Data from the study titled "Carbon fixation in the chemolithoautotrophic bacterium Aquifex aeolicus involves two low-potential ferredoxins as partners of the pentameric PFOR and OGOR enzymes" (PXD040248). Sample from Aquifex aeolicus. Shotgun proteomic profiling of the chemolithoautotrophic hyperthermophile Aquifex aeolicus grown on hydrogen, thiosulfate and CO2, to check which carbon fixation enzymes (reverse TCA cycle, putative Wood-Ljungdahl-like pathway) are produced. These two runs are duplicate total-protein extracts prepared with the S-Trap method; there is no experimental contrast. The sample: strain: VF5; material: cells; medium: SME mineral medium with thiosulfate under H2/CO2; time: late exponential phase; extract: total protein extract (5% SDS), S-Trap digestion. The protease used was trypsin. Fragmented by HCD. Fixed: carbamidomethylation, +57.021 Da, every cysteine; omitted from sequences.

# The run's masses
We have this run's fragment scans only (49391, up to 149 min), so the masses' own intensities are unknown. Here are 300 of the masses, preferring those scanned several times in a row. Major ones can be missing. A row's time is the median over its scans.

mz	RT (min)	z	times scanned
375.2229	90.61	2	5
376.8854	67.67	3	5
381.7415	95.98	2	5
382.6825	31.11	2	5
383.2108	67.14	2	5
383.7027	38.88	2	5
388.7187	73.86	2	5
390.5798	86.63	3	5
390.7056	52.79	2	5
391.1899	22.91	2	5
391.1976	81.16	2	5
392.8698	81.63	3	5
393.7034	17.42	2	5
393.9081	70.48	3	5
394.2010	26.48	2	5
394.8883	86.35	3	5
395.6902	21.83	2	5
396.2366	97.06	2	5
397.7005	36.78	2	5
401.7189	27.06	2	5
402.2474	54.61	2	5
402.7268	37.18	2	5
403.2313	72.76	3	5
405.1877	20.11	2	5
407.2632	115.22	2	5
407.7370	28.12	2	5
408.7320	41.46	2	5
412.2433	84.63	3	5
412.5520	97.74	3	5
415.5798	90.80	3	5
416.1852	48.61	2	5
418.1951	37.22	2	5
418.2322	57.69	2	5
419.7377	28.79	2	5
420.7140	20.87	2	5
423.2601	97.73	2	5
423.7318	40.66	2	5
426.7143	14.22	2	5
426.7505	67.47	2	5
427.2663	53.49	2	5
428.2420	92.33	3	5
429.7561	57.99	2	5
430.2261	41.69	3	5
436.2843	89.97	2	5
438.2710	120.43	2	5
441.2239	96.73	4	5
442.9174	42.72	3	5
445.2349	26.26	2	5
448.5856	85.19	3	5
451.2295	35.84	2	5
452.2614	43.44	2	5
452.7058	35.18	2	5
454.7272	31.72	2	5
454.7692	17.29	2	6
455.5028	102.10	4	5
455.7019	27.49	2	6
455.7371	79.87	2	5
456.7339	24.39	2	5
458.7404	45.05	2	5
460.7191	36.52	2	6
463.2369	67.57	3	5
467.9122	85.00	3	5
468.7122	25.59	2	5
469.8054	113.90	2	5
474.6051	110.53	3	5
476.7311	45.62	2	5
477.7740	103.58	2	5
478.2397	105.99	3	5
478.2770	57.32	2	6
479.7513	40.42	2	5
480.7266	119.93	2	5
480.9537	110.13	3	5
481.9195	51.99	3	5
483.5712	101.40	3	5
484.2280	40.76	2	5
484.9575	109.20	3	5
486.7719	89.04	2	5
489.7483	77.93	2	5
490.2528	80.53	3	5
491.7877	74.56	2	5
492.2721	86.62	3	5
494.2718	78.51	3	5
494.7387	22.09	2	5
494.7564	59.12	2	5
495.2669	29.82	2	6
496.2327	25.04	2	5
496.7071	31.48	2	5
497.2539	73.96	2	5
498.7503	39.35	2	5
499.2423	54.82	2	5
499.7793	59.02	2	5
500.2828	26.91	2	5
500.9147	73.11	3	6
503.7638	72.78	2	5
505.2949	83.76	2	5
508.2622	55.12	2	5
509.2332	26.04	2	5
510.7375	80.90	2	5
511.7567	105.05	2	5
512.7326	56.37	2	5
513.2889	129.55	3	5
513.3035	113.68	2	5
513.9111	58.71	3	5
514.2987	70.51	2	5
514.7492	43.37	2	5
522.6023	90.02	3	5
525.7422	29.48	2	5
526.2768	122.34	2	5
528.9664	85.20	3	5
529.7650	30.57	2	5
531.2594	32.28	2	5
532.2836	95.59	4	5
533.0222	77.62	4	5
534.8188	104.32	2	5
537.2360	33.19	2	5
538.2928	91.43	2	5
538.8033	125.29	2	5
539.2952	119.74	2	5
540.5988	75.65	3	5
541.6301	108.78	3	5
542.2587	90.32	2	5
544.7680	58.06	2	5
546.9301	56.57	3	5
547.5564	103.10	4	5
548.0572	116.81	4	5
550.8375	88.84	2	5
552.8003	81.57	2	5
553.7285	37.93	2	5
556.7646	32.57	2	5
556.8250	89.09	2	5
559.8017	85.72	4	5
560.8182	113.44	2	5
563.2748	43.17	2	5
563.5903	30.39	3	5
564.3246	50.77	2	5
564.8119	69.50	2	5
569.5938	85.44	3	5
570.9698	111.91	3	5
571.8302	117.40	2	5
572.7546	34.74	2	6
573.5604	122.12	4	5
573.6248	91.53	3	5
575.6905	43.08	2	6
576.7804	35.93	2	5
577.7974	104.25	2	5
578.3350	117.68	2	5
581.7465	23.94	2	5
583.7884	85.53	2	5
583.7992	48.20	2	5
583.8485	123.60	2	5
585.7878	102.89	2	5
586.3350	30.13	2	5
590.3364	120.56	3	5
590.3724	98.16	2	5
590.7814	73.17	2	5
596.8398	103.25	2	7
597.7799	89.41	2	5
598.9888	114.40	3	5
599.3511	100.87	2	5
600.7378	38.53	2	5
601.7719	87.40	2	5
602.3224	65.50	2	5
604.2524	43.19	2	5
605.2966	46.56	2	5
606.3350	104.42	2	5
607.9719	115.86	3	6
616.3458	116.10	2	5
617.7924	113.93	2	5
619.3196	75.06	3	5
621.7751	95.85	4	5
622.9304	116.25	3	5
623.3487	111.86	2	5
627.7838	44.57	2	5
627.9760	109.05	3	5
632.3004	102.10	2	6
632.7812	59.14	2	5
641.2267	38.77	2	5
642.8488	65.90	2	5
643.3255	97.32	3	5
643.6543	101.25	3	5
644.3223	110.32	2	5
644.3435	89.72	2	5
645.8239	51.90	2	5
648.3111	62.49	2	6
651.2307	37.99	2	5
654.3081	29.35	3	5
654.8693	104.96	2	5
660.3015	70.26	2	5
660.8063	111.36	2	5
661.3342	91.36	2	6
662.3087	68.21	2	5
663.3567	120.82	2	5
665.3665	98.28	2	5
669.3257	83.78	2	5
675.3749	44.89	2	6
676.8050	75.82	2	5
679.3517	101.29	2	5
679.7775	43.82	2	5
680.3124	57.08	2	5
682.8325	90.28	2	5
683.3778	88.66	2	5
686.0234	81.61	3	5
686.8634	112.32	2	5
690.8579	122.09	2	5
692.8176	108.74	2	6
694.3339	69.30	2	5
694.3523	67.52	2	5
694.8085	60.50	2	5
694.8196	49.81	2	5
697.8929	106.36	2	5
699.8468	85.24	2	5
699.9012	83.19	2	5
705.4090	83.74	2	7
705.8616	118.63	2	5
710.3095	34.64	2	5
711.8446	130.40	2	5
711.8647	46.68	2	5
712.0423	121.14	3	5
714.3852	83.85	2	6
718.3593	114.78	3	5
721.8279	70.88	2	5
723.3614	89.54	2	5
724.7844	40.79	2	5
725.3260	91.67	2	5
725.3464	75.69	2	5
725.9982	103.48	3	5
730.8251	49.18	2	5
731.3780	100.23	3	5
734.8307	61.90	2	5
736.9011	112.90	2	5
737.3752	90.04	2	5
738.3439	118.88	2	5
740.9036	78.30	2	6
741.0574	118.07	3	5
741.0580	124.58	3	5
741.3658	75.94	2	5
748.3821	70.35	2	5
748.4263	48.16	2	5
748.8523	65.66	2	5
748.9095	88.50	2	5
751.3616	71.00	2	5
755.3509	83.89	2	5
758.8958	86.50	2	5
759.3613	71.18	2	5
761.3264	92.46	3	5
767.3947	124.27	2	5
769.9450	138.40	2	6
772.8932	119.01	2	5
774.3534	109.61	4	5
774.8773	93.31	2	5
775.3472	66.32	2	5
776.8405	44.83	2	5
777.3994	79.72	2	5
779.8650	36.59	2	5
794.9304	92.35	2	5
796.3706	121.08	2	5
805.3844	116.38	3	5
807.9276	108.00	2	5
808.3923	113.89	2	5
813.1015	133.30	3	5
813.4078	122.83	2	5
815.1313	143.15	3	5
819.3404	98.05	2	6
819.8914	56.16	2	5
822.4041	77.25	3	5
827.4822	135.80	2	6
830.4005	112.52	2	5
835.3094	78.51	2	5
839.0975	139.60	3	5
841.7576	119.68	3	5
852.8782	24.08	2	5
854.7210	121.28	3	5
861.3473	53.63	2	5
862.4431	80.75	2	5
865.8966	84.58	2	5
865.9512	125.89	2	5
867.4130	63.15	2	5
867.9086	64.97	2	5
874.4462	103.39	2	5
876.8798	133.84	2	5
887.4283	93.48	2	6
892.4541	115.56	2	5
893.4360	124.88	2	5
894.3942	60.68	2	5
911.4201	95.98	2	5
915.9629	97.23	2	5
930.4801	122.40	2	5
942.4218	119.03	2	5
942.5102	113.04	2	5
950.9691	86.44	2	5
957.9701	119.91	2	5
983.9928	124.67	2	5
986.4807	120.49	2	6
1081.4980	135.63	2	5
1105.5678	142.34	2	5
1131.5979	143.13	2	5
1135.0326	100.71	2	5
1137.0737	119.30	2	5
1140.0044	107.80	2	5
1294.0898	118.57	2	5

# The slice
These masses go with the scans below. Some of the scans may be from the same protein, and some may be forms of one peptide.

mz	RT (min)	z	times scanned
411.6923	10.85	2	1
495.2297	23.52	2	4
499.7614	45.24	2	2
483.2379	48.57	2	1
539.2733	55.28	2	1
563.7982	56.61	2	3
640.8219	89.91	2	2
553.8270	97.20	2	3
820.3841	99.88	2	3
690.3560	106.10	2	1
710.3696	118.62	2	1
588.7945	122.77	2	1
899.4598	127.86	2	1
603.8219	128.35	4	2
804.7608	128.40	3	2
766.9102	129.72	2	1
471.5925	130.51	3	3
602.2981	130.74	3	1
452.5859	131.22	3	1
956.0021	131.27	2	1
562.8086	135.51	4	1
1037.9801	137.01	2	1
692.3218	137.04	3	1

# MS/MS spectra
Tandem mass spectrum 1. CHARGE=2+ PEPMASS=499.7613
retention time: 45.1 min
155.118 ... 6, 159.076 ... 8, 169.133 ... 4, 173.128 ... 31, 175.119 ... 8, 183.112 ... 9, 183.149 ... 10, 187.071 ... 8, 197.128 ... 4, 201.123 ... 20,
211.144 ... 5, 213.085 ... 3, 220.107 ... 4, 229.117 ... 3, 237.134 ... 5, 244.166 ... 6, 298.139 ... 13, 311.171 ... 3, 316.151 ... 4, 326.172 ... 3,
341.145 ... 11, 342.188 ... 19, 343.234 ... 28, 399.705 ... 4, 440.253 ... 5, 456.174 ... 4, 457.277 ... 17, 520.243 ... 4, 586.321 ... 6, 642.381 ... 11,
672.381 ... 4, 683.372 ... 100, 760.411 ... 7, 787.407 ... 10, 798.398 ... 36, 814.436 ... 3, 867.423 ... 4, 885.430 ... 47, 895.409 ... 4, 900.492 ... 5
What each peak is: 169.133 = internal PV-CO, 173.128 = a2, 183.112 = b2-H2O, 197.128 = internal PV, 201.123 = b2, 213.085 = internal DP, 298.139 = b3-H2O, 311.171 = internal NPV, 316.151 = b3, 341.145 = internal PEN, 342.188 = y6²⁺, 343.234 = y3, 399.705 = y7²⁺, 440.253 = y4-NH3, 456.174 = internal DPEN, 457.277 = y4, 586.321 = y5, 683.372 = y6, 798.398 = y7, 867.423 = y8-H2O, 885.430 = y8
Suggested sequence: LSDPENPVK
How sure: 99%

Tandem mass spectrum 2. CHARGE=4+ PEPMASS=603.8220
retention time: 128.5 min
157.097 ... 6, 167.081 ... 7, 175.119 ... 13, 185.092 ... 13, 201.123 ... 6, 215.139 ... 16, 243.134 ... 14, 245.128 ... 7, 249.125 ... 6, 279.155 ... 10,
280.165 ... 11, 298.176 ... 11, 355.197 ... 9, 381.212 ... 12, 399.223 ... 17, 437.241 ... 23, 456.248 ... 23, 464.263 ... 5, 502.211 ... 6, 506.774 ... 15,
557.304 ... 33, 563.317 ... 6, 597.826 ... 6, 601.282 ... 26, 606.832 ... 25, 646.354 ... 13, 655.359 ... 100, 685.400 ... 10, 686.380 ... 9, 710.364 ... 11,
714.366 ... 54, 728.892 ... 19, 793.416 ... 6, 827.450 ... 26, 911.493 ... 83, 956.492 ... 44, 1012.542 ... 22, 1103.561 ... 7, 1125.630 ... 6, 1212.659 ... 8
What each peak is: 157.097 = internal PS-CO, 167.081 = internal PS-H2O, 175.119 = y1, 185.092 = internal PS, 201.123 = internal SL, 215.139 = internal LT, 243.134 = internal LE, 245.128 = internal FP, 279.155 = y5²⁺, 280.165 = internal PSL-H2O, 298.176 = internal PSL, 355.197 = internal PEK, 399.223 = internal PSLT, 437.241 = y12³⁺, 456.248 = y8²⁺, 502.211 = b4, 506.774 = y9²⁺, 557.304 = y5, 563.317 = y10²⁺, 597.826 = y11-H2O²⁺, 601.282 = b5, 606.832 = y11²⁺, 646.354 = y12-H2O²⁺, 655.359 = y12²⁺, 685.400 = y6, 714.366 = b6, 728.892 = y13²⁺, 793.416 = y14²⁺, 827.450 = b7, 911.493 = y8, 956.492 = b8, 1012.542 = y9, 1103.561 = b9, 1125.630 = y10, 1212.659 = y11
Suggested sequence: KEDEVLLEFPSLTPEKPLGDR
How sure: 99%

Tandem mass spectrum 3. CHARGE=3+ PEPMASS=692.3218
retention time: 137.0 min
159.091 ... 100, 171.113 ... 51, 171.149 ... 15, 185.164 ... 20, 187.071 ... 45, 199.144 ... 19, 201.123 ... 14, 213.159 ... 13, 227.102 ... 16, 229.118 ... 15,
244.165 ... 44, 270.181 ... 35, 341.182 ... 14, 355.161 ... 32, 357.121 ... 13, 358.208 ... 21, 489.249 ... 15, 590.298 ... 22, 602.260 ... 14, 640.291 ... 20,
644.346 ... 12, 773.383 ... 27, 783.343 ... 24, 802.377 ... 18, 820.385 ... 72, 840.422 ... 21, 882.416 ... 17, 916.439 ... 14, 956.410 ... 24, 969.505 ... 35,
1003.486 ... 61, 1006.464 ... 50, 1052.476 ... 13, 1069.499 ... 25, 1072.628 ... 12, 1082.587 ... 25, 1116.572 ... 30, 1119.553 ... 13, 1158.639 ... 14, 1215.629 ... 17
What each peak is: 159.091 = imm(W), 171.113 = b2, 187.071 = internal GE, 227.102 = internal PE, 244.165 = y2, 341.182 = y3-NH3, 355.161 = internal PEQ, 358.208 = y3, 489.249 = y4, 590.298 = y5, 602.260 = b6, 802.377 = y7-H2O, 820.385 = y7, 956.410 = b9, 1006.464 = y8, 1052.476 = b10-NH3, 1069.499 = b10, 1119.553 = y9
Suggested sequence: GLGEMNPEQLWETTMNPK
How sure: 99%

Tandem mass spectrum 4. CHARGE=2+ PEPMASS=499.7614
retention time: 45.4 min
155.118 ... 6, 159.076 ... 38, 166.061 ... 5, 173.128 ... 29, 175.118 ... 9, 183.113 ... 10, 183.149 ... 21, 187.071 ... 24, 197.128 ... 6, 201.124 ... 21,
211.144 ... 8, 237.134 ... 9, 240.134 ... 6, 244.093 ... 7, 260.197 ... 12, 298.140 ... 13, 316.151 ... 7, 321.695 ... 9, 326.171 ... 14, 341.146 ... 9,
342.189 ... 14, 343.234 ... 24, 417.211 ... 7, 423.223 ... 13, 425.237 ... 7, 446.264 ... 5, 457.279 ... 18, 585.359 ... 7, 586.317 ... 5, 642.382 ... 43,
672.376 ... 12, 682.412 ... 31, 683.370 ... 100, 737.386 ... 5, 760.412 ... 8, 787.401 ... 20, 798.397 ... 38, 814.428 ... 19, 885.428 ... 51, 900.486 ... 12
The same precursor as scan 1 and at about the same time. The peaks in common include scan 1's b3, y3, y4, y5, y6, y6²⁺, y7 and y8.
What each peak is: 173.128 = a2, 183.113 = b2-H2O, 197.128 = internal PV, 201.124 = b2, 244.093 = internal EN, 298.140 = b3-H2O, 316.151 = b3, 341.146 = internal PEN, 342.189 = y6²⁺, 343.234 = y3, 457.279 = y4, 586.317 = y5, 683.370 = y6, 798.397 = y7, 885.428 = y8
Suggested sequence: LSDPENPVK
How sure: 99%

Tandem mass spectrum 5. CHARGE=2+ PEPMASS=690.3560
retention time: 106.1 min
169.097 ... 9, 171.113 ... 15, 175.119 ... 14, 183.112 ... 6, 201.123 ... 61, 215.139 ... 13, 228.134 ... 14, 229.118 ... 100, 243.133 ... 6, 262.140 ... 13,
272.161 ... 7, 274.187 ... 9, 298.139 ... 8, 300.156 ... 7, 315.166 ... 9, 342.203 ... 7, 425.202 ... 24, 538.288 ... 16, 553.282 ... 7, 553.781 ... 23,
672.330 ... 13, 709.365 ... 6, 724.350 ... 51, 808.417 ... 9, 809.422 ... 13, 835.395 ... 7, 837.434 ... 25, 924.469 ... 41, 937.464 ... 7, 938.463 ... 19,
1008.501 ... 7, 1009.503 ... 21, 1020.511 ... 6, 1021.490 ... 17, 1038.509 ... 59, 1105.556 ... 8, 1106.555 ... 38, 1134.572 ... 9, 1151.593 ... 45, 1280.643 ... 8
What each peak is: 171.113 = internal LG, 201.123 = a2, 215.139 = internal EI-CO, 228.134 = internal IN, 229.118 = b2, 243.133 = internal EI, 262.140 = y2, 300.156 = internal LGE, 315.166 = internal INS, 342.203 = b3, 425.202 = y3, 538.288 = y4, 724.350 = y6, 837.434 = y7, 924.469 = y8, 1021.490 = y9-NH3, 1038.509 = y9, 1134.572 = y10-NH3, 1151.593 = y10, 1280.643 = y11
Suggested sequence: VEINSLGEIYDK
How sure: 99%

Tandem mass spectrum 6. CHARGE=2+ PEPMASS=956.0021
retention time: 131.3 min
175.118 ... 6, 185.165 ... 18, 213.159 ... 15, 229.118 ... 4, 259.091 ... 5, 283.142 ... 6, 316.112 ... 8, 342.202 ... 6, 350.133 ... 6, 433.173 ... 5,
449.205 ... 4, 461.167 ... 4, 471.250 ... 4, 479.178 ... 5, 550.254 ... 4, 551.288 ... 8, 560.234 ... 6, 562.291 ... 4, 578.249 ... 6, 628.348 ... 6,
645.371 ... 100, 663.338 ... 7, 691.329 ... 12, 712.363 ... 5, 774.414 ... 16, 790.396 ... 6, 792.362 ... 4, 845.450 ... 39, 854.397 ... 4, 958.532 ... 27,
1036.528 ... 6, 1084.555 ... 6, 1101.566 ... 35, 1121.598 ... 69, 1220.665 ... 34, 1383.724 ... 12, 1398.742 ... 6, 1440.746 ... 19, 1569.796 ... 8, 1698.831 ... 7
What each peak is: 175.118 = y1, 185.165 = a2, 213.159 = b2, 229.118 = internal VE, 259.091 = internal EE, 316.112 = internal EEG, 342.202 = b3, 350.133 = internal EGY, 449.205 = internal EGYV, 479.178 = internal EEGY, 628.348 = y5-NH3, 645.371 = y5, 663.338 = a6, 691.329 = b6, 712.363 = y12-NH3²⁺, 774.414 = y6, 790.396 = b7, 845.450 = y7, 958.532 = y8, 1121.598 = y9, 1220.665 = y10, 1383.724 = y11, 1440.746 = y12, 1569.796 = y13, 1698.831 = y14
Suggested sequence: LVEEGYVYIAEPPLYR
How sure: 99%

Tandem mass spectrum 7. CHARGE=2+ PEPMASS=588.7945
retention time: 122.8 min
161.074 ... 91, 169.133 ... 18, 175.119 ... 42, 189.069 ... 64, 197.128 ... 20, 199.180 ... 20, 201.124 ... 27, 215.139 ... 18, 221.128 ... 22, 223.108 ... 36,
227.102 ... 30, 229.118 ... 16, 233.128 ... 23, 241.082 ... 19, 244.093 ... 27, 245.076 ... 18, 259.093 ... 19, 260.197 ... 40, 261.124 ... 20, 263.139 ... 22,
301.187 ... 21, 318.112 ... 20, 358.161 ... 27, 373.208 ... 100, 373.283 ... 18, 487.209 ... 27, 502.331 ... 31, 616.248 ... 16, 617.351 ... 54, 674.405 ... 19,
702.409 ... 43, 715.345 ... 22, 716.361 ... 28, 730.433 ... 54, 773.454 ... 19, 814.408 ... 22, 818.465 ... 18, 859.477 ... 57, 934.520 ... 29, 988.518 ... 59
What each peak is: 161.074 = a2, 189.069 = b2, 260.197 = y2, 318.112 = b3, 358.161 = internal EID, 373.283 = y3, 617.351 = y5, 730.433 = y6, 859.477 = y7, 988.518 = y8
Suggested sequence: GMEEIDEILK
How sure: 99%

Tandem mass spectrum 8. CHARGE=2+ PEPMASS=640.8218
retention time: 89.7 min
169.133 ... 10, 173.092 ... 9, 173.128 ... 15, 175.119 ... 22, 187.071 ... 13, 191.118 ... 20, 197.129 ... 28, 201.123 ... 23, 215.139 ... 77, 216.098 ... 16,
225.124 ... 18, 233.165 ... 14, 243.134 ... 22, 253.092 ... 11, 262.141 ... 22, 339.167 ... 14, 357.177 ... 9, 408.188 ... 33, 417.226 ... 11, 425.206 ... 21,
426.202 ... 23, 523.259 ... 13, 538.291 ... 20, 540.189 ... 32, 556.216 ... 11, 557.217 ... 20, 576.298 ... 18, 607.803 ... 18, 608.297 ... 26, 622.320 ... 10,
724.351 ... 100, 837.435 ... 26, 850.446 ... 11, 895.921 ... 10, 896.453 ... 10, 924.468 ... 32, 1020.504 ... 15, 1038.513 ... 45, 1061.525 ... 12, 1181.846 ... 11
Against scan 5, the neutral mass is about 99.07 Da lighter. The peaks in common include that scan's y2, y3, y4, y6, y7, y8 and y9. Moved by the same mass: scan 5's b3 to 243.134 (b2 here).
What each peak is: 173.128 = internal SL-CO, 187.071 = internal GE, 201.123 = internal SL, 215.139 = a2, 225.124 = b2-H2O, 243.134 = b2, 262.141 = y2, 339.167 = b3-H2O, 357.177 = b3, 425.206 = y3, 426.202 = b4-H2O, 538.291 = y4, 576.298 = y10²⁺, 724.351 = y6, 837.435 = y7, 924.468 = y8, 1020.504 = y9-H2O, 1038.513 = y9
Suggested sequence: EINSLGEIYDK
How sure: 99%

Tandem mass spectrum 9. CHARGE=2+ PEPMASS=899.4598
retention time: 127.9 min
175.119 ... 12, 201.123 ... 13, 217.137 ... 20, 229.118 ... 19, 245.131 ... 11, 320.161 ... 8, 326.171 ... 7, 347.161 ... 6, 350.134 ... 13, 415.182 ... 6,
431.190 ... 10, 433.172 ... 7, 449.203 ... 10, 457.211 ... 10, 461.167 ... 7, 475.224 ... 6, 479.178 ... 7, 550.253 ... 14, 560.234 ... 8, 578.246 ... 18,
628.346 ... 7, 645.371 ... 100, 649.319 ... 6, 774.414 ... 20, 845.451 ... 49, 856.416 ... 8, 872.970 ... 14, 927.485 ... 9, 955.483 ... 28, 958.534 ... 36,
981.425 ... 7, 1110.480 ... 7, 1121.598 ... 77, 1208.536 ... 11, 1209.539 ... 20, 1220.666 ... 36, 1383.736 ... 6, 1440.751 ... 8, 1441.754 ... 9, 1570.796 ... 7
Against scan 6, this peptide measures about 113.08 Da lighter. Recurring here: that scan's y5, y6, y7, y8, y9, y10, y11 and y12. Moved by the same mass: scan 6's b3 to 229.118 (b2 here), b6 to 578.246 (b5 here).
What each peak is: 175.119 = y1, 201.123 = a2, 229.118 = b2, 320.161 = internal GYV, 350.134 = internal EGY, 415.182 = b4, 449.203 = internal EGYV, 479.178 = internal EEGY, 550.253 = a5, 560.234 = b5-H2O, 578.246 = b5, 628.346 = y5-NH3, 645.371 = y5, 774.414 = y6, 845.451 = y7, 958.534 = y8, 1121.598 = y9, 1220.666 = y10, 1383.736 = y11, 1440.751 = y12, 1441.754 = y12 13C
Suggested sequence: VEEGYVYIAEPPLYR
How sure: 99%

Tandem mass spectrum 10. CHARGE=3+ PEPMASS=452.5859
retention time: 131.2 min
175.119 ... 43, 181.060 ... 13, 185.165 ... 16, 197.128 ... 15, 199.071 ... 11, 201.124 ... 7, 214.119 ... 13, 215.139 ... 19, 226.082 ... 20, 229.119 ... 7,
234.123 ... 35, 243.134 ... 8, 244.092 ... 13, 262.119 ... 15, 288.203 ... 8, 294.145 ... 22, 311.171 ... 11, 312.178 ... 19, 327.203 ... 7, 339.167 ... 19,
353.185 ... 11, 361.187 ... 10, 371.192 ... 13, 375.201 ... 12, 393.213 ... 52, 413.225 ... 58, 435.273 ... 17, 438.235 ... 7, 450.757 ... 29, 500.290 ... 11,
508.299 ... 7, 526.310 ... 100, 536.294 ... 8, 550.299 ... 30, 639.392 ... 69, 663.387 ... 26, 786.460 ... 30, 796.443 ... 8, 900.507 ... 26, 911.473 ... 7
What each peak is: 175.119 = y1, 197.128 = internal LT-H2O, 214.119 = internal VN, 215.139 = internal LT, 226.082 = b2-H2O, 234.123 = internal NF-CO, 244.092 = b2, 262.119 = internal NF, 312.178 = y2, 327.203 = internal NLV, 339.167 = b3-H2O, 361.187 = internal VNF, 375.201 = internal NFL, 413.225 = y3, 438.235 = b4-H2O, 450.757 = y7²⁺, 500.290 = y8²⁺, 508.299 = y4-H2O, 526.310 = y4, 639.392 = y5, 786.460 = y6, 900.507 = y7
Suggested sequence: ENLVNFLLTHR
How sure: 99%

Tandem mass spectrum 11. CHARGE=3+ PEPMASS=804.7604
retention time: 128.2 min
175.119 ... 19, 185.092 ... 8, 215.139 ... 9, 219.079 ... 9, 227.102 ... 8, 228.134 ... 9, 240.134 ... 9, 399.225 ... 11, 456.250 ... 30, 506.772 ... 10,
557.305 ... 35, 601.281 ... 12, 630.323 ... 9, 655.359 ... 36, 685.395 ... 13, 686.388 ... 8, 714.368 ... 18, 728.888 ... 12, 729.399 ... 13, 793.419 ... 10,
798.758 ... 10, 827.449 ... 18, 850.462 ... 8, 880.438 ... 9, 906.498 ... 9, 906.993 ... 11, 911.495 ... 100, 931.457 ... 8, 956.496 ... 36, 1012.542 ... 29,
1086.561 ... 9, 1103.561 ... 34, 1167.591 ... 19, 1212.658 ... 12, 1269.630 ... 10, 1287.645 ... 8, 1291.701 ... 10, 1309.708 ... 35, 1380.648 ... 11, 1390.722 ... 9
The same neutral mass as scan 2, in a different charge state and at about the same time. The peaks in common include scan 2's y8, y8²⁺, y9, y9²⁺, y11, y12²⁺, y13²⁺ and y14²⁺.
What each peak is: 175.119 = y1, 185.092 = internal PS, 215.139 = internal LT, 227.102 = internal PE, 240.134 = b2-H2O, 399.225 = internal PSLT, 456.250 = y8²⁺, 506.772 = y9²⁺, 557.305 = y5, 601.281 = b5, 655.359 = y12²⁺, 685.395 = y6, 714.368 = b6, 728.888 = y13²⁺, 793.419 = y14²⁺, 798.758 = precursor-H2O³⁺, 827.449 = b7, 906.498 = y16²⁺, 906.993 = y16²⁺ 13C, 911.495 = y8, 956.496 = b8, 1012.542 = y9, 1103.561 = b9, 1212.658 = y11, 1269.630 = b11-H2O, 1287.645 = b11, 1291.701 = y12-H2O, 1309.708 = y12
Suggested sequence: KEDEVLLEFPSLTPEKPLGDR
How sure: 99%

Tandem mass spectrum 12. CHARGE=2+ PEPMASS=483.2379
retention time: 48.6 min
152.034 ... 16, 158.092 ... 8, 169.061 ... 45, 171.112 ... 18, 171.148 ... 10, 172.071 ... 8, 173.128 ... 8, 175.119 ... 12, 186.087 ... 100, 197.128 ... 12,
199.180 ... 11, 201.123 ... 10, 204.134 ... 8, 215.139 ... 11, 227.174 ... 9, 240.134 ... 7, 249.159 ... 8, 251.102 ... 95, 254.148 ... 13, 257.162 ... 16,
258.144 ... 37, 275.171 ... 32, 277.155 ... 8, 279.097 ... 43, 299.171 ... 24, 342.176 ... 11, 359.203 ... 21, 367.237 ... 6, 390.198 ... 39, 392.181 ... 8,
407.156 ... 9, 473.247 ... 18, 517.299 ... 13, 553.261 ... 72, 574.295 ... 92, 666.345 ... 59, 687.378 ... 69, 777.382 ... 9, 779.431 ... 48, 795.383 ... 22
What each peak is: 158.092 = y1-NH3, 175.119 = y1, 251.102 = a2, 279.097 = b2, 342.176 = y3-NH3, 359.203 = y3, 392.181 = b3, 473.247 = y4, 574.295 = y5, 687.378 = y6
Suggested sequence: DYITNPSR
How sure: 99%

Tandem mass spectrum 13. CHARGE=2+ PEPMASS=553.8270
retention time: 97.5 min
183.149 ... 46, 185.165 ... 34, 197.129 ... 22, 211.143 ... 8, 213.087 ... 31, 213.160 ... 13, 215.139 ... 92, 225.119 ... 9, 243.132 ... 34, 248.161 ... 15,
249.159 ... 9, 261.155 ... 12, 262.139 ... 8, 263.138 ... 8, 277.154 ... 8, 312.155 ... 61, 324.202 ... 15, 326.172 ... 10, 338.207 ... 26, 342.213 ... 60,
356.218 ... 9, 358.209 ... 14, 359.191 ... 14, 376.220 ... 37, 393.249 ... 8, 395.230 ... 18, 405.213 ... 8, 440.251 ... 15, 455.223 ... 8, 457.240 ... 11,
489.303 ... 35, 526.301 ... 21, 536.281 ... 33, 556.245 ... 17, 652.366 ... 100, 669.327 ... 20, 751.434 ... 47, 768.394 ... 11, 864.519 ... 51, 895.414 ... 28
What each peak is: 185.165 = internal LV-CO, 213.160 = internal LV, 215.139 = a2, 243.132 = b2, 248.161 = y2, 249.159 = internal YI-CO, 263.138 = internal VY, 277.154 = internal YI, 338.207 = b3-H2O, 356.218 = b3, 358.209 = y3-H2O, 359.191 = y3-NH3, 376.220 = y3, 405.213 = internal YIQ, 489.303 = y4, 652.366 = y5, 751.434 = y6, 864.519 = y7
Suggested sequence: EILVYIQTK
How sure: 99%

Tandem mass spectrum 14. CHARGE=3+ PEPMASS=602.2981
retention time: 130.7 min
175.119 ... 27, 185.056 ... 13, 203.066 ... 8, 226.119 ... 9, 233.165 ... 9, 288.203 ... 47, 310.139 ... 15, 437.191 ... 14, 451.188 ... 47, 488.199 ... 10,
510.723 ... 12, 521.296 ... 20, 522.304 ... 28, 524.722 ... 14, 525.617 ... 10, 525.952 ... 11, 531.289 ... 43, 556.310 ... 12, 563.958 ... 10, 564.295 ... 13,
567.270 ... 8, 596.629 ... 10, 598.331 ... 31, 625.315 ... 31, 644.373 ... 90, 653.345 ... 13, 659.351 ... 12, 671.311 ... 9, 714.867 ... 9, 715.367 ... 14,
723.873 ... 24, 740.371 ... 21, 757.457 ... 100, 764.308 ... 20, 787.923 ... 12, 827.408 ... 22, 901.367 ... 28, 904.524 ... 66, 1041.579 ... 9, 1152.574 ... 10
What each peak is: 175.119 = y1, 203.066 = a2, 288.203 = y2, 451.188 = b7²⁺, 488.199 = b4, 521.296 = y8²⁺, 524.722 = b8²⁺, 525.617 = y12³⁺, 525.952 = y12³⁺ 13C, 531.289 = y4, 563.958 = y13³⁺, 564.295 = y13³⁺ 13C, 596.629 = precursor-NH3³⁺, 644.373 = y5, 659.351 = y10²⁺, 714.867 = y11-H2O²⁺, 715.367 = y11-H2O²⁺ 13C, 723.873 = y11²⁺, 757.457 = y6, 764.308 = b6, 787.923 = y12²⁺, 901.367 = b7, 904.524 = y7, 1041.579 = y8
Suggested sequence: DDKEFEHFLLNEIR
How sure: 99%
Likely co-fragmented peptide: ASLGQVPPDLSSMYLAR, charge 3, m/z 602.31; its peaks: 522.304 = y4, 556.310 = b6, 653.345 = y5, 740.371 = y6, 827.408 = y7, 1152.574 = y10

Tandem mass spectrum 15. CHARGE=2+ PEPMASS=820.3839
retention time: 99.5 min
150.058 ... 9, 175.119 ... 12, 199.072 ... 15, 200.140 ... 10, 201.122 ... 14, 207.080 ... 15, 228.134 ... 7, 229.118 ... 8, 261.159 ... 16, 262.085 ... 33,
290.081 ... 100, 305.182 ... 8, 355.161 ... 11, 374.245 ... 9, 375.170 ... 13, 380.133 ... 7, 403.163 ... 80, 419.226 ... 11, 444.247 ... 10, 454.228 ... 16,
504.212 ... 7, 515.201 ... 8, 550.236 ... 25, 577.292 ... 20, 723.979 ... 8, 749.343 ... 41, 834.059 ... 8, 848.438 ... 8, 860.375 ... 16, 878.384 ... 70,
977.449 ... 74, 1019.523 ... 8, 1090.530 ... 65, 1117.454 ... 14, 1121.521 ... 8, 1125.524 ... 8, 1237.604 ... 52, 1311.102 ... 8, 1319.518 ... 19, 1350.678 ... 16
What each peak is: 200.140 = y2-H2O, 201.122 = y2-NH3, 229.118 = internal VE, 261.159 = internal IF, 262.085 = a2, 290.081 = b2, 305.182 = y3, 374.245 = internal IFL, 375.170 = y9²⁺, 403.163 = b3, 419.226 = y5, 550.236 = b4, 577.292 = y7, 749.343 = y9, 860.375 = y10-H2O, 878.384 = y10, 977.449 = y11, 1090.530 = y12, 1237.604 = y13, 1350.678 = y14
Suggested sequence: CEIFLVEGDSAGGSAK
How sure: 99%

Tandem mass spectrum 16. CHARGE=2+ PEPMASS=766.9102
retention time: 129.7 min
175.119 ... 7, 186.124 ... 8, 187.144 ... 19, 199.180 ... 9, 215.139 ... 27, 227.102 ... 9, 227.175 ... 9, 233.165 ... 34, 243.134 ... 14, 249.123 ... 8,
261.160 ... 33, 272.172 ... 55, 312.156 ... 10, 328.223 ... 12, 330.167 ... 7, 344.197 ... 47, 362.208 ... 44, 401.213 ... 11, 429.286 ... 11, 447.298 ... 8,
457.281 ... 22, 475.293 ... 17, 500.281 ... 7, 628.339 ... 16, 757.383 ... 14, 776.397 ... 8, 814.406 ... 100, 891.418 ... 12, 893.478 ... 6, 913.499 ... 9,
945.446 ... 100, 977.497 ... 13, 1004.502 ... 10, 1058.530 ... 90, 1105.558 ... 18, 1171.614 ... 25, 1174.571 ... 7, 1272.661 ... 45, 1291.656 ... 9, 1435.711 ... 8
What each peak is: 175.119 = y1, 187.144 = internal TI-CO, 199.180 = internal IL-CO, 215.139 = internal TI, 227.102 = internal EP, 227.175 = internal IL, 233.165 = a2, 249.123 = internal FT, 261.160 = b2, 272.172 = y2, 328.223 = internal TIL, 344.197 = b3-H2O, 362.208 = b3, 401.213 = y3, 447.298 = a4, 457.281 = b4-H2O, 475.293 = b4, 500.281 = y4, 628.339 = y5, 757.383 = y6, 814.406 = y7, 945.446 = y8, 1058.530 = y9, 1171.614 = y10, 1272.661 = y11
Suggested sequence: IFTILMGEQVEPR
How sure: 99%
Likely co-fragmented peptide: LESVTLDMLGQAEK, charge 2, m/z 767.39; its peaks: 243.134 = b2, 330.167 = b3, 776.397 = y7, 891.418 = y8, 1004.502 = y9, 1105.558 = y10, 1291.656 = y12

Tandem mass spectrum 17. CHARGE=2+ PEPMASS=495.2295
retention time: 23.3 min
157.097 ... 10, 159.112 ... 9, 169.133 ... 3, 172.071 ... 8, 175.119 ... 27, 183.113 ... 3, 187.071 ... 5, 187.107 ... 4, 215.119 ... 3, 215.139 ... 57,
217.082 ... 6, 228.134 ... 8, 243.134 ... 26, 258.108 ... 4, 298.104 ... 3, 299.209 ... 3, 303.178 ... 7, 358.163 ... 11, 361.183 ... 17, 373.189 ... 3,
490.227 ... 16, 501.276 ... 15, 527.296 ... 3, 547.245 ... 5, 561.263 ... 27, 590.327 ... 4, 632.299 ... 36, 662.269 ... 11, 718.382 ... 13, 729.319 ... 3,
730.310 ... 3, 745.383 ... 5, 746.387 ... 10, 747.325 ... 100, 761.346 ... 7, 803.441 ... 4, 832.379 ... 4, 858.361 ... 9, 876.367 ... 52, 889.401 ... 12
What each peak is: 175.119 = y1, 187.071 = internal DA, 215.139 = a2, 243.134 = b2, 258.108 = internal DAA, 358.163 = b3, 361.183 = y3, 490.227 = y4, 561.263 = y5, 632.299 = y6, 729.319 = y7-H2O, 747.325 = y7, 858.361 = y8-H2O, 876.367 = y8
Suggested sequence: IEDAAEADR
How sure: 99%
Likely co-fragmented peptide: VGAVDEDQR, charge 2, m/z 494.74; its peaks: 157.097 = b2, 228.134 = b3, 303.178 = y2, 547.245 = y4, 662.269 = y5, 761.346 = y6, 832.379 = y7, 889.401 = y8

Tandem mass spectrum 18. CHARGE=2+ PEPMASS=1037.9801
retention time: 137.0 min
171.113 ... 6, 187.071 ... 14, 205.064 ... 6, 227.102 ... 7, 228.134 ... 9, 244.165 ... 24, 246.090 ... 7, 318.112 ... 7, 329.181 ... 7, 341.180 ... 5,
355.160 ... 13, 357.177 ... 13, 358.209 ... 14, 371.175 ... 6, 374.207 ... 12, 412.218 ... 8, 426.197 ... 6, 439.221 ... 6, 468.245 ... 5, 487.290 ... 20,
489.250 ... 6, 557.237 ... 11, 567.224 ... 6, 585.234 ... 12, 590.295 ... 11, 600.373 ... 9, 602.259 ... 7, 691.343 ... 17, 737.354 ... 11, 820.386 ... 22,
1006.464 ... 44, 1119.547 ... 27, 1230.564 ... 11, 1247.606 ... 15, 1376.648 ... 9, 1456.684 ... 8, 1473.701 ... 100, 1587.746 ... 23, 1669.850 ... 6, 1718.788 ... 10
The same neutral mass as scan 3, in a different charge state and at about the same time. Shared peaks include scan 3's b6, y2, y3, y4, y5, y7, y8 and y9.
What each peak is: 171.113 = b2, 187.071 = internal GE, 227.102 = internal PE, 228.134 = b3, 244.165 = y2, 246.090 = internal MN, 318.112 = internal GEM, 329.181 = a4, 341.180 = y3-NH3, 355.160 = internal PEQ, 357.177 = b4, 358.209 = y3, 468.245 = internal PEQL, 489.250 = y4, 585.234 = b6-NH3, 590.295 = y5, 602.259 = b6, 691.343 = y6, 737.354 = y12²⁺, 820.386 = y7, 1006.464 = y8, 1119.547 = y9, 1247.606 = y10, 1376.648 = y11, 1456.684 = y12-NH3, 1473.701 = y12, 1587.746 = y13, 1718.788 = y14
Suggested sequence: GLGEMNPEQLWETTMNPK
How sure: 99%

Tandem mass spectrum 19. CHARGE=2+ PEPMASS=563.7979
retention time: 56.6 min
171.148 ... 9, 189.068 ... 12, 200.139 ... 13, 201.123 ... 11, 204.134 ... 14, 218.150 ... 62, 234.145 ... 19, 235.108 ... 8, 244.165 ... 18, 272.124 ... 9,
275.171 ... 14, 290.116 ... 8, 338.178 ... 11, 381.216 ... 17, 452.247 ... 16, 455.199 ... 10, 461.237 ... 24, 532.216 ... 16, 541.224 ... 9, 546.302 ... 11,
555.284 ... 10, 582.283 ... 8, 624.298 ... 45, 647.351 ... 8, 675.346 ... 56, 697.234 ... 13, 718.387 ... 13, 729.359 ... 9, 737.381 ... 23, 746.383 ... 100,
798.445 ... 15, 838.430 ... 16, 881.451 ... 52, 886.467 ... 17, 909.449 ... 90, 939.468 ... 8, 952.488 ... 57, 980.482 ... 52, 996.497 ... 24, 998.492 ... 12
What each peak is: 200.139 = y2-H2O, 201.123 = y2-NH3, 218.150 = y2, 235.108 = internal AY, 338.178 = b5²⁺, 381.216 = y3, 452.247 = y4, 461.237 = internal FIEA, 546.302 = b4, 555.284 = precursor-NH3²⁺, 647.351 = a5, 675.346 = b5, 718.387 = a6, 729.359 = b6-NH3, 746.383 = b6, 881.451 = a7, 909.449 = b7, 952.488 = y8-H2O, 980.482 = b8
Suggested sequence: REFIEAYAK
How sure: 99%

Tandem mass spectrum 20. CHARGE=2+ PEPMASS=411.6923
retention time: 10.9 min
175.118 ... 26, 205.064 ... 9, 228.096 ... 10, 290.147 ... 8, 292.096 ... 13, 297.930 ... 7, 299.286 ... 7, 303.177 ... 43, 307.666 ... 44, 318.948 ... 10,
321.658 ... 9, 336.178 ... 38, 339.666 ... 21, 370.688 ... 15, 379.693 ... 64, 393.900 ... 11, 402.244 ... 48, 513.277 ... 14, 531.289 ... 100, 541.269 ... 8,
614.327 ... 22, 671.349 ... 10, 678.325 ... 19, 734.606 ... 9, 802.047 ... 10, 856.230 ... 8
What each peak is: 175.118 = y1, 205.064 = internal GM[+15.9949], 228.096 = b3-CH4SO, 292.096 = b3, 303.177 = y2, 307.666 = y5-CH4SO²⁺, 339.666 = y5²⁺, 379.693 = precursor-CH4SO²⁺, 402.244 = y3, 513.277 = y4-H2O, 531.289 = y4, 614.327 = y5-CH4SO, 671.349 = y6-CH4SO, 678.325 = y5
Suggested sequence: SGM[+15.9949]EVQR
How sure: 99%

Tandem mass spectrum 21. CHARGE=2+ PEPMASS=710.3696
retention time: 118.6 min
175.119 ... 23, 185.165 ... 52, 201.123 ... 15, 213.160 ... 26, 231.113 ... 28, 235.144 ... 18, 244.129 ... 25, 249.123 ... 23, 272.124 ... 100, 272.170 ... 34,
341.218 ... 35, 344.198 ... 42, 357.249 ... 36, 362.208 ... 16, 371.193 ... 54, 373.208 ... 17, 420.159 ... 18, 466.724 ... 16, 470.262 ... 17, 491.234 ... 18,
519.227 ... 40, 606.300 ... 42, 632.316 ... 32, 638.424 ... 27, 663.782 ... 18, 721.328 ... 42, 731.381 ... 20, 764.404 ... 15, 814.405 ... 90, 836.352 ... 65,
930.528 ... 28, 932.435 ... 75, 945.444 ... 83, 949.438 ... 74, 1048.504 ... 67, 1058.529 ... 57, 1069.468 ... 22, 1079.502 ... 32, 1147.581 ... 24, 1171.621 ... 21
Relative to scan 16, this peptide measures about 113.08 Da lighter. The peaks in common include scan 16's y1, y2, y7, y8, y9 and y10. Shifted by that mass: that scan's b3 to 249.123 (b2 here), b4 to 362.208 (b3 here).
What each peak is: 175.119 = y1, 231.113 = b2-H2O, 249.123 = b2, 272.170 = y2, 344.198 = b3-H2O, 362.208 = b3, 814.405 = y7, 945.444 = y8, 1058.529 = y9, 1171.621 = y10
Suggested sequence: FTILMGEQVEPR
How sure: 99%

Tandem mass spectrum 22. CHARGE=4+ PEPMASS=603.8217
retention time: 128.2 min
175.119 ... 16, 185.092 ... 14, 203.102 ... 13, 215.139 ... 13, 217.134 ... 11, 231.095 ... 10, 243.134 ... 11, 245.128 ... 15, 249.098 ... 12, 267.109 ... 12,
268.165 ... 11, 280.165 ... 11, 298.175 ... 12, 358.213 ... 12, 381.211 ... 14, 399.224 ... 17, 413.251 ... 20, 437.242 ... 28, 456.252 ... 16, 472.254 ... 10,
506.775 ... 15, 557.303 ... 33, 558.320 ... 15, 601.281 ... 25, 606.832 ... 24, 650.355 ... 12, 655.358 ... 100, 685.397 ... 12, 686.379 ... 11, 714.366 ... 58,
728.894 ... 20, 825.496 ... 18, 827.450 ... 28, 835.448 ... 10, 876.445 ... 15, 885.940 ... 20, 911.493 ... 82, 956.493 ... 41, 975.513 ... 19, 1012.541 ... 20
The same precursor as scan 2 and at about the same time. Shared peaks include that scan's y8, y8²⁺, y9, y9²⁺, y11²⁺, y12²⁺, y12³⁺ and y13²⁺.
What each peak is: 175.119 = y1, 185.092 = internal PS, 215.139 = internal LT, 217.134 = internal FP-CO, 243.134 = internal LE, 245.128 = internal FP, 268.165 = internal PLG, 280.165 = internal PSL-H2O, 298.175 = internal PSL, 399.224 = internal PSLT, 437.242 = y12³⁺, 456.252 = y8²⁺, 506.775 = y9²⁺, 557.303 = y5, 601.281 = b5, 606.832 = y11²⁺, 655.358 = y12²⁺, 685.397 = y6, 714.366 = b6, 728.894 = y13²⁺, 827.450 = b7, 911.493 = y8, 956.493 = b8, 1012.541 = y9
Suggested sequence: KEDEVLLEFPSLTPEKPLGDR
How sure: 99%

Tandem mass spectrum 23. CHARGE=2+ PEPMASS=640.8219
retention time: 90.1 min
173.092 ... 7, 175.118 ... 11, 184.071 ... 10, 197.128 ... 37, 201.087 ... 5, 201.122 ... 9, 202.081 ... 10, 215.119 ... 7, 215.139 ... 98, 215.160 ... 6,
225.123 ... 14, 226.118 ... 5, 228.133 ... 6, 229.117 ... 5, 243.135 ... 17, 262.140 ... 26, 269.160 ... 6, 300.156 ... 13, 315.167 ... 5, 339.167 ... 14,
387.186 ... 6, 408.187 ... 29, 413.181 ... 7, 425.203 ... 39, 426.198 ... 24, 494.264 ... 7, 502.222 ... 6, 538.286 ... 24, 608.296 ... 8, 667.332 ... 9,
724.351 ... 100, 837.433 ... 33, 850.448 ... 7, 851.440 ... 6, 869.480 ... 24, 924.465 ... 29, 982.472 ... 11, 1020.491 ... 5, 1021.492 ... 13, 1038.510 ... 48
The same precursor as scan 8 and at about the same time. The peaks in common include scan 8's b2, y2, y3, y4, y6, y7, y8 and y9.
What each peak is: 184.071 = internal NS-H2O, 201.122 = internal SL, 202.081 = internal NS, 215.139 = a2, 225.123 = b2-H2O, 228.133 = internal IN, 243.135 = b2, 262.140 = y2, 300.156 = internal LGE, 315.167 = internal INS, 339.167 = b3-H2O, 387.186 = internal SLGE, 425.203 = y3, 426.198 = b4-H2O, 538.286 = y4, 667.332 = y5, 724.351 = y6, 837.433 = y7, 924.465 = y8, 1020.491 = y9-H2O, 1021.492 = y9-NH3, 1038.510 = y9
Suggested sequence: EINSLGEIYDK
How sure: 99%

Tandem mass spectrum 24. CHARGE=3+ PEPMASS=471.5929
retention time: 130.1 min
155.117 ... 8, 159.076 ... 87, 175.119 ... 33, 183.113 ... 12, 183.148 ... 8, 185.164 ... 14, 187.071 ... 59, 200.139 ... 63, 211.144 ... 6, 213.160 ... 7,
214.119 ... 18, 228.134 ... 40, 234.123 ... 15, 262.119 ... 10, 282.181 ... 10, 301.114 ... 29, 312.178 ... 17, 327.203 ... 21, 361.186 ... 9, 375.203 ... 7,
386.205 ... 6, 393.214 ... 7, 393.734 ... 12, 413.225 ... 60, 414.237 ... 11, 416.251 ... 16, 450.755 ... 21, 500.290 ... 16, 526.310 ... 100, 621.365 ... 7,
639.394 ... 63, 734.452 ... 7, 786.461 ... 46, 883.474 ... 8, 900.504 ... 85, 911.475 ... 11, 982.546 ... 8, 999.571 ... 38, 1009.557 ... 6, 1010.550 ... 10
Compared with scan 10, the neutral mass is about 57.02 Da heavier. The peaks in common include that scan's y2, y3, y4, y5, y6, y7, y7²⁺ and y8²⁺. Shifted by that mass: that scan's b2 to 301.114 (b3 here).
What each peak is: 159.076 = a2, 175.119 = y1, 185.164 = internal LV-CO, 187.071 = b2, 200.139 = internal NL-CO, 213.160 = internal LV, 214.119 = internal VN, 228.134 = internal NL, 234.123 = internal NF-CO, 262.119 = internal NF, 301.114 = b3, 312.178 = y2, 327.203 = internal NLV, 361.186 = internal VNF, 375.203 = internal NFL, 393.734 = y6²⁺, 413.225 = y3, 450.755 = y7²⁺, 500.290 = y8²⁺, 526.310 = y4, 639.394 = y5, 786.461 = y6, 883.474 = y7-NH3, 900.504 = y7, 999.571 = y8
Suggested sequence: GENLVNFLLTHR
How sure: 99%

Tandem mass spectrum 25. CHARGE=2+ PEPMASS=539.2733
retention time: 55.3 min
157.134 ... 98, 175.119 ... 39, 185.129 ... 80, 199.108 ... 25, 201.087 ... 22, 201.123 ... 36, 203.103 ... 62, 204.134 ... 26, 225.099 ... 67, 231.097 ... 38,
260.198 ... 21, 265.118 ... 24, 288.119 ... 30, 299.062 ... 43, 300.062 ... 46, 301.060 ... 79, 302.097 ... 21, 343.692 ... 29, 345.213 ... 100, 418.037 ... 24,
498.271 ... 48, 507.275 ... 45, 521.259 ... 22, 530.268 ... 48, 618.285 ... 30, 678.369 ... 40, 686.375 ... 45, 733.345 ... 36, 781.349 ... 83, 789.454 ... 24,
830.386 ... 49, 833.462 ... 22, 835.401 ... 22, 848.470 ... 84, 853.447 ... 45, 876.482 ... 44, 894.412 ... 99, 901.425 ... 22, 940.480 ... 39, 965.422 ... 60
What each peak is: 225.099 = b2, 345.213 = y3, 507.275 = precursor-CH4SO²⁺, 530.268 = precursor-H2O²⁺, 789.454 = y7-CH4SO, 830.386 = b7, 853.447 = y7, 876.482 = y8-CH4SO, 940.480 = y8
Suggested sequence: HSTFM[+15.9949]LPTK
How sure: 99%

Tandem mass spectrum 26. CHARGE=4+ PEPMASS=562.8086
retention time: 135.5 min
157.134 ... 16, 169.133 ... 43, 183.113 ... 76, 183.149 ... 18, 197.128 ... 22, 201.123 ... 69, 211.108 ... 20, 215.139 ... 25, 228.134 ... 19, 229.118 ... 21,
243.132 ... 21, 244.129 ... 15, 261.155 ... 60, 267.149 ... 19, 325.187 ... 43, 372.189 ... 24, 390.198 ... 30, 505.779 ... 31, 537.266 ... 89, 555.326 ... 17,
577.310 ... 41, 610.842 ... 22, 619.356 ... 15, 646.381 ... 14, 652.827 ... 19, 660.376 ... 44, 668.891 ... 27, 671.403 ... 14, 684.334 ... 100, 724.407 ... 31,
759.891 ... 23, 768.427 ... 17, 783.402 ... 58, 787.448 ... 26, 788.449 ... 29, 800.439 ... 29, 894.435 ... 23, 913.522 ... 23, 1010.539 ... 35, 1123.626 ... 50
What each peak is: 169.133 = internal PV-CO, 197.128 = internal PV, 201.123 = a2, 211.108 = b2-H2O, 215.139 = internal LE-CO, 228.134 = internal VQ, 229.118 = b2, 243.132 = internal LE, 244.129 = y2-NH3, 261.155 = y2, 325.187 = internal PVQ, 372.189 = y3-H2O, 390.198 = y3, 505.779 = y17⁴⁺, 537.266 = y4, 610.842 = y10²⁺, 660.376 = b12-H2O²⁺, 684.334 = y5, 724.407 = b13-H2O²⁺, 783.402 = y6, 894.435 = y7-NH3, 1010.539 = y8, 1123.626 = b10-H2O
Suggested sequence: EVLEGIHLHLPVQVFFENK
How sure: 90%

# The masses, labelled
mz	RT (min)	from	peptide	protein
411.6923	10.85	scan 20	SGM[+15.9949]EVQR	gyrB
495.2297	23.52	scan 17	IEDAAEADR	gyrB
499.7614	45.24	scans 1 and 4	LSDPENPVK	aq_820
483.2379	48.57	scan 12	DYITNPSR	aq_1854
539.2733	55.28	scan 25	HSTFM[+15.9949]LPTK	aq_820
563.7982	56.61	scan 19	REFIEAYAK	gyrB
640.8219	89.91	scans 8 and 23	EINSLGEIYDK	gyrB
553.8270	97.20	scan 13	EILVYIQTK	aq_820
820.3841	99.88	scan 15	CEIFLVEGDSAGGSAK	gyrB
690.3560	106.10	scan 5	VEINSLGEIYDK	gyrB
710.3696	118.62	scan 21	FTILMGEQVEPR	gyrB
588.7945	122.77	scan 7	GMEEIDEILK	aq_820
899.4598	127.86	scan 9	VEEGYVYIAEPPLYR	gyrB
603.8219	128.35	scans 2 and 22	KEDEVLLEFPSLTPEKPLGDR	aq_820
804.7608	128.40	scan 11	KEDEVLLEFPSLTPEKPLGDR	aq_820
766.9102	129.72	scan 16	IFTILMGEQVEPR	gyrB
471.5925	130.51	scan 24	GENLVNFLLTHR	gyrB
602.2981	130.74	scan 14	DDKEFEHFLLNEIR	gyrB
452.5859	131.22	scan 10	ENLVNFLLTHR	gyrB
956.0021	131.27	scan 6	LVEEGYVYIAEPPLYR	gyrB
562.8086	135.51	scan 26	EVLEGIHLHLPVQVFFENK	gyrB
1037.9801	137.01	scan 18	GLGEMNPEQLWETTMNPK	gyrB
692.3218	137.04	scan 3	GLGEMNPEQLWETTMNPK	gyrB

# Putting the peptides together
- Scans 1, 2, 4, 7, 11, 13, 22 and 25: 5 peptides of Uncharacterized protein aq_820 (aq_820, O67001). These scans cover residues 13-21, 52-60, 65-85, 91-99 and 122-131 of its 198 residues.
- Scans 3, 5, 6, 8, 9, 10, 14, 15, 16, 17, 18, 19, 20, 21, 23, 24 and 26: 15 peptides of Type 2 topoisomerase subunit B (gyrB, O67137). These scans cover residues 423-438, 525-540, 552-565, 605-616, 682-700, 702-713, 720-726, 729-746 and 755-785 of its 792 residues.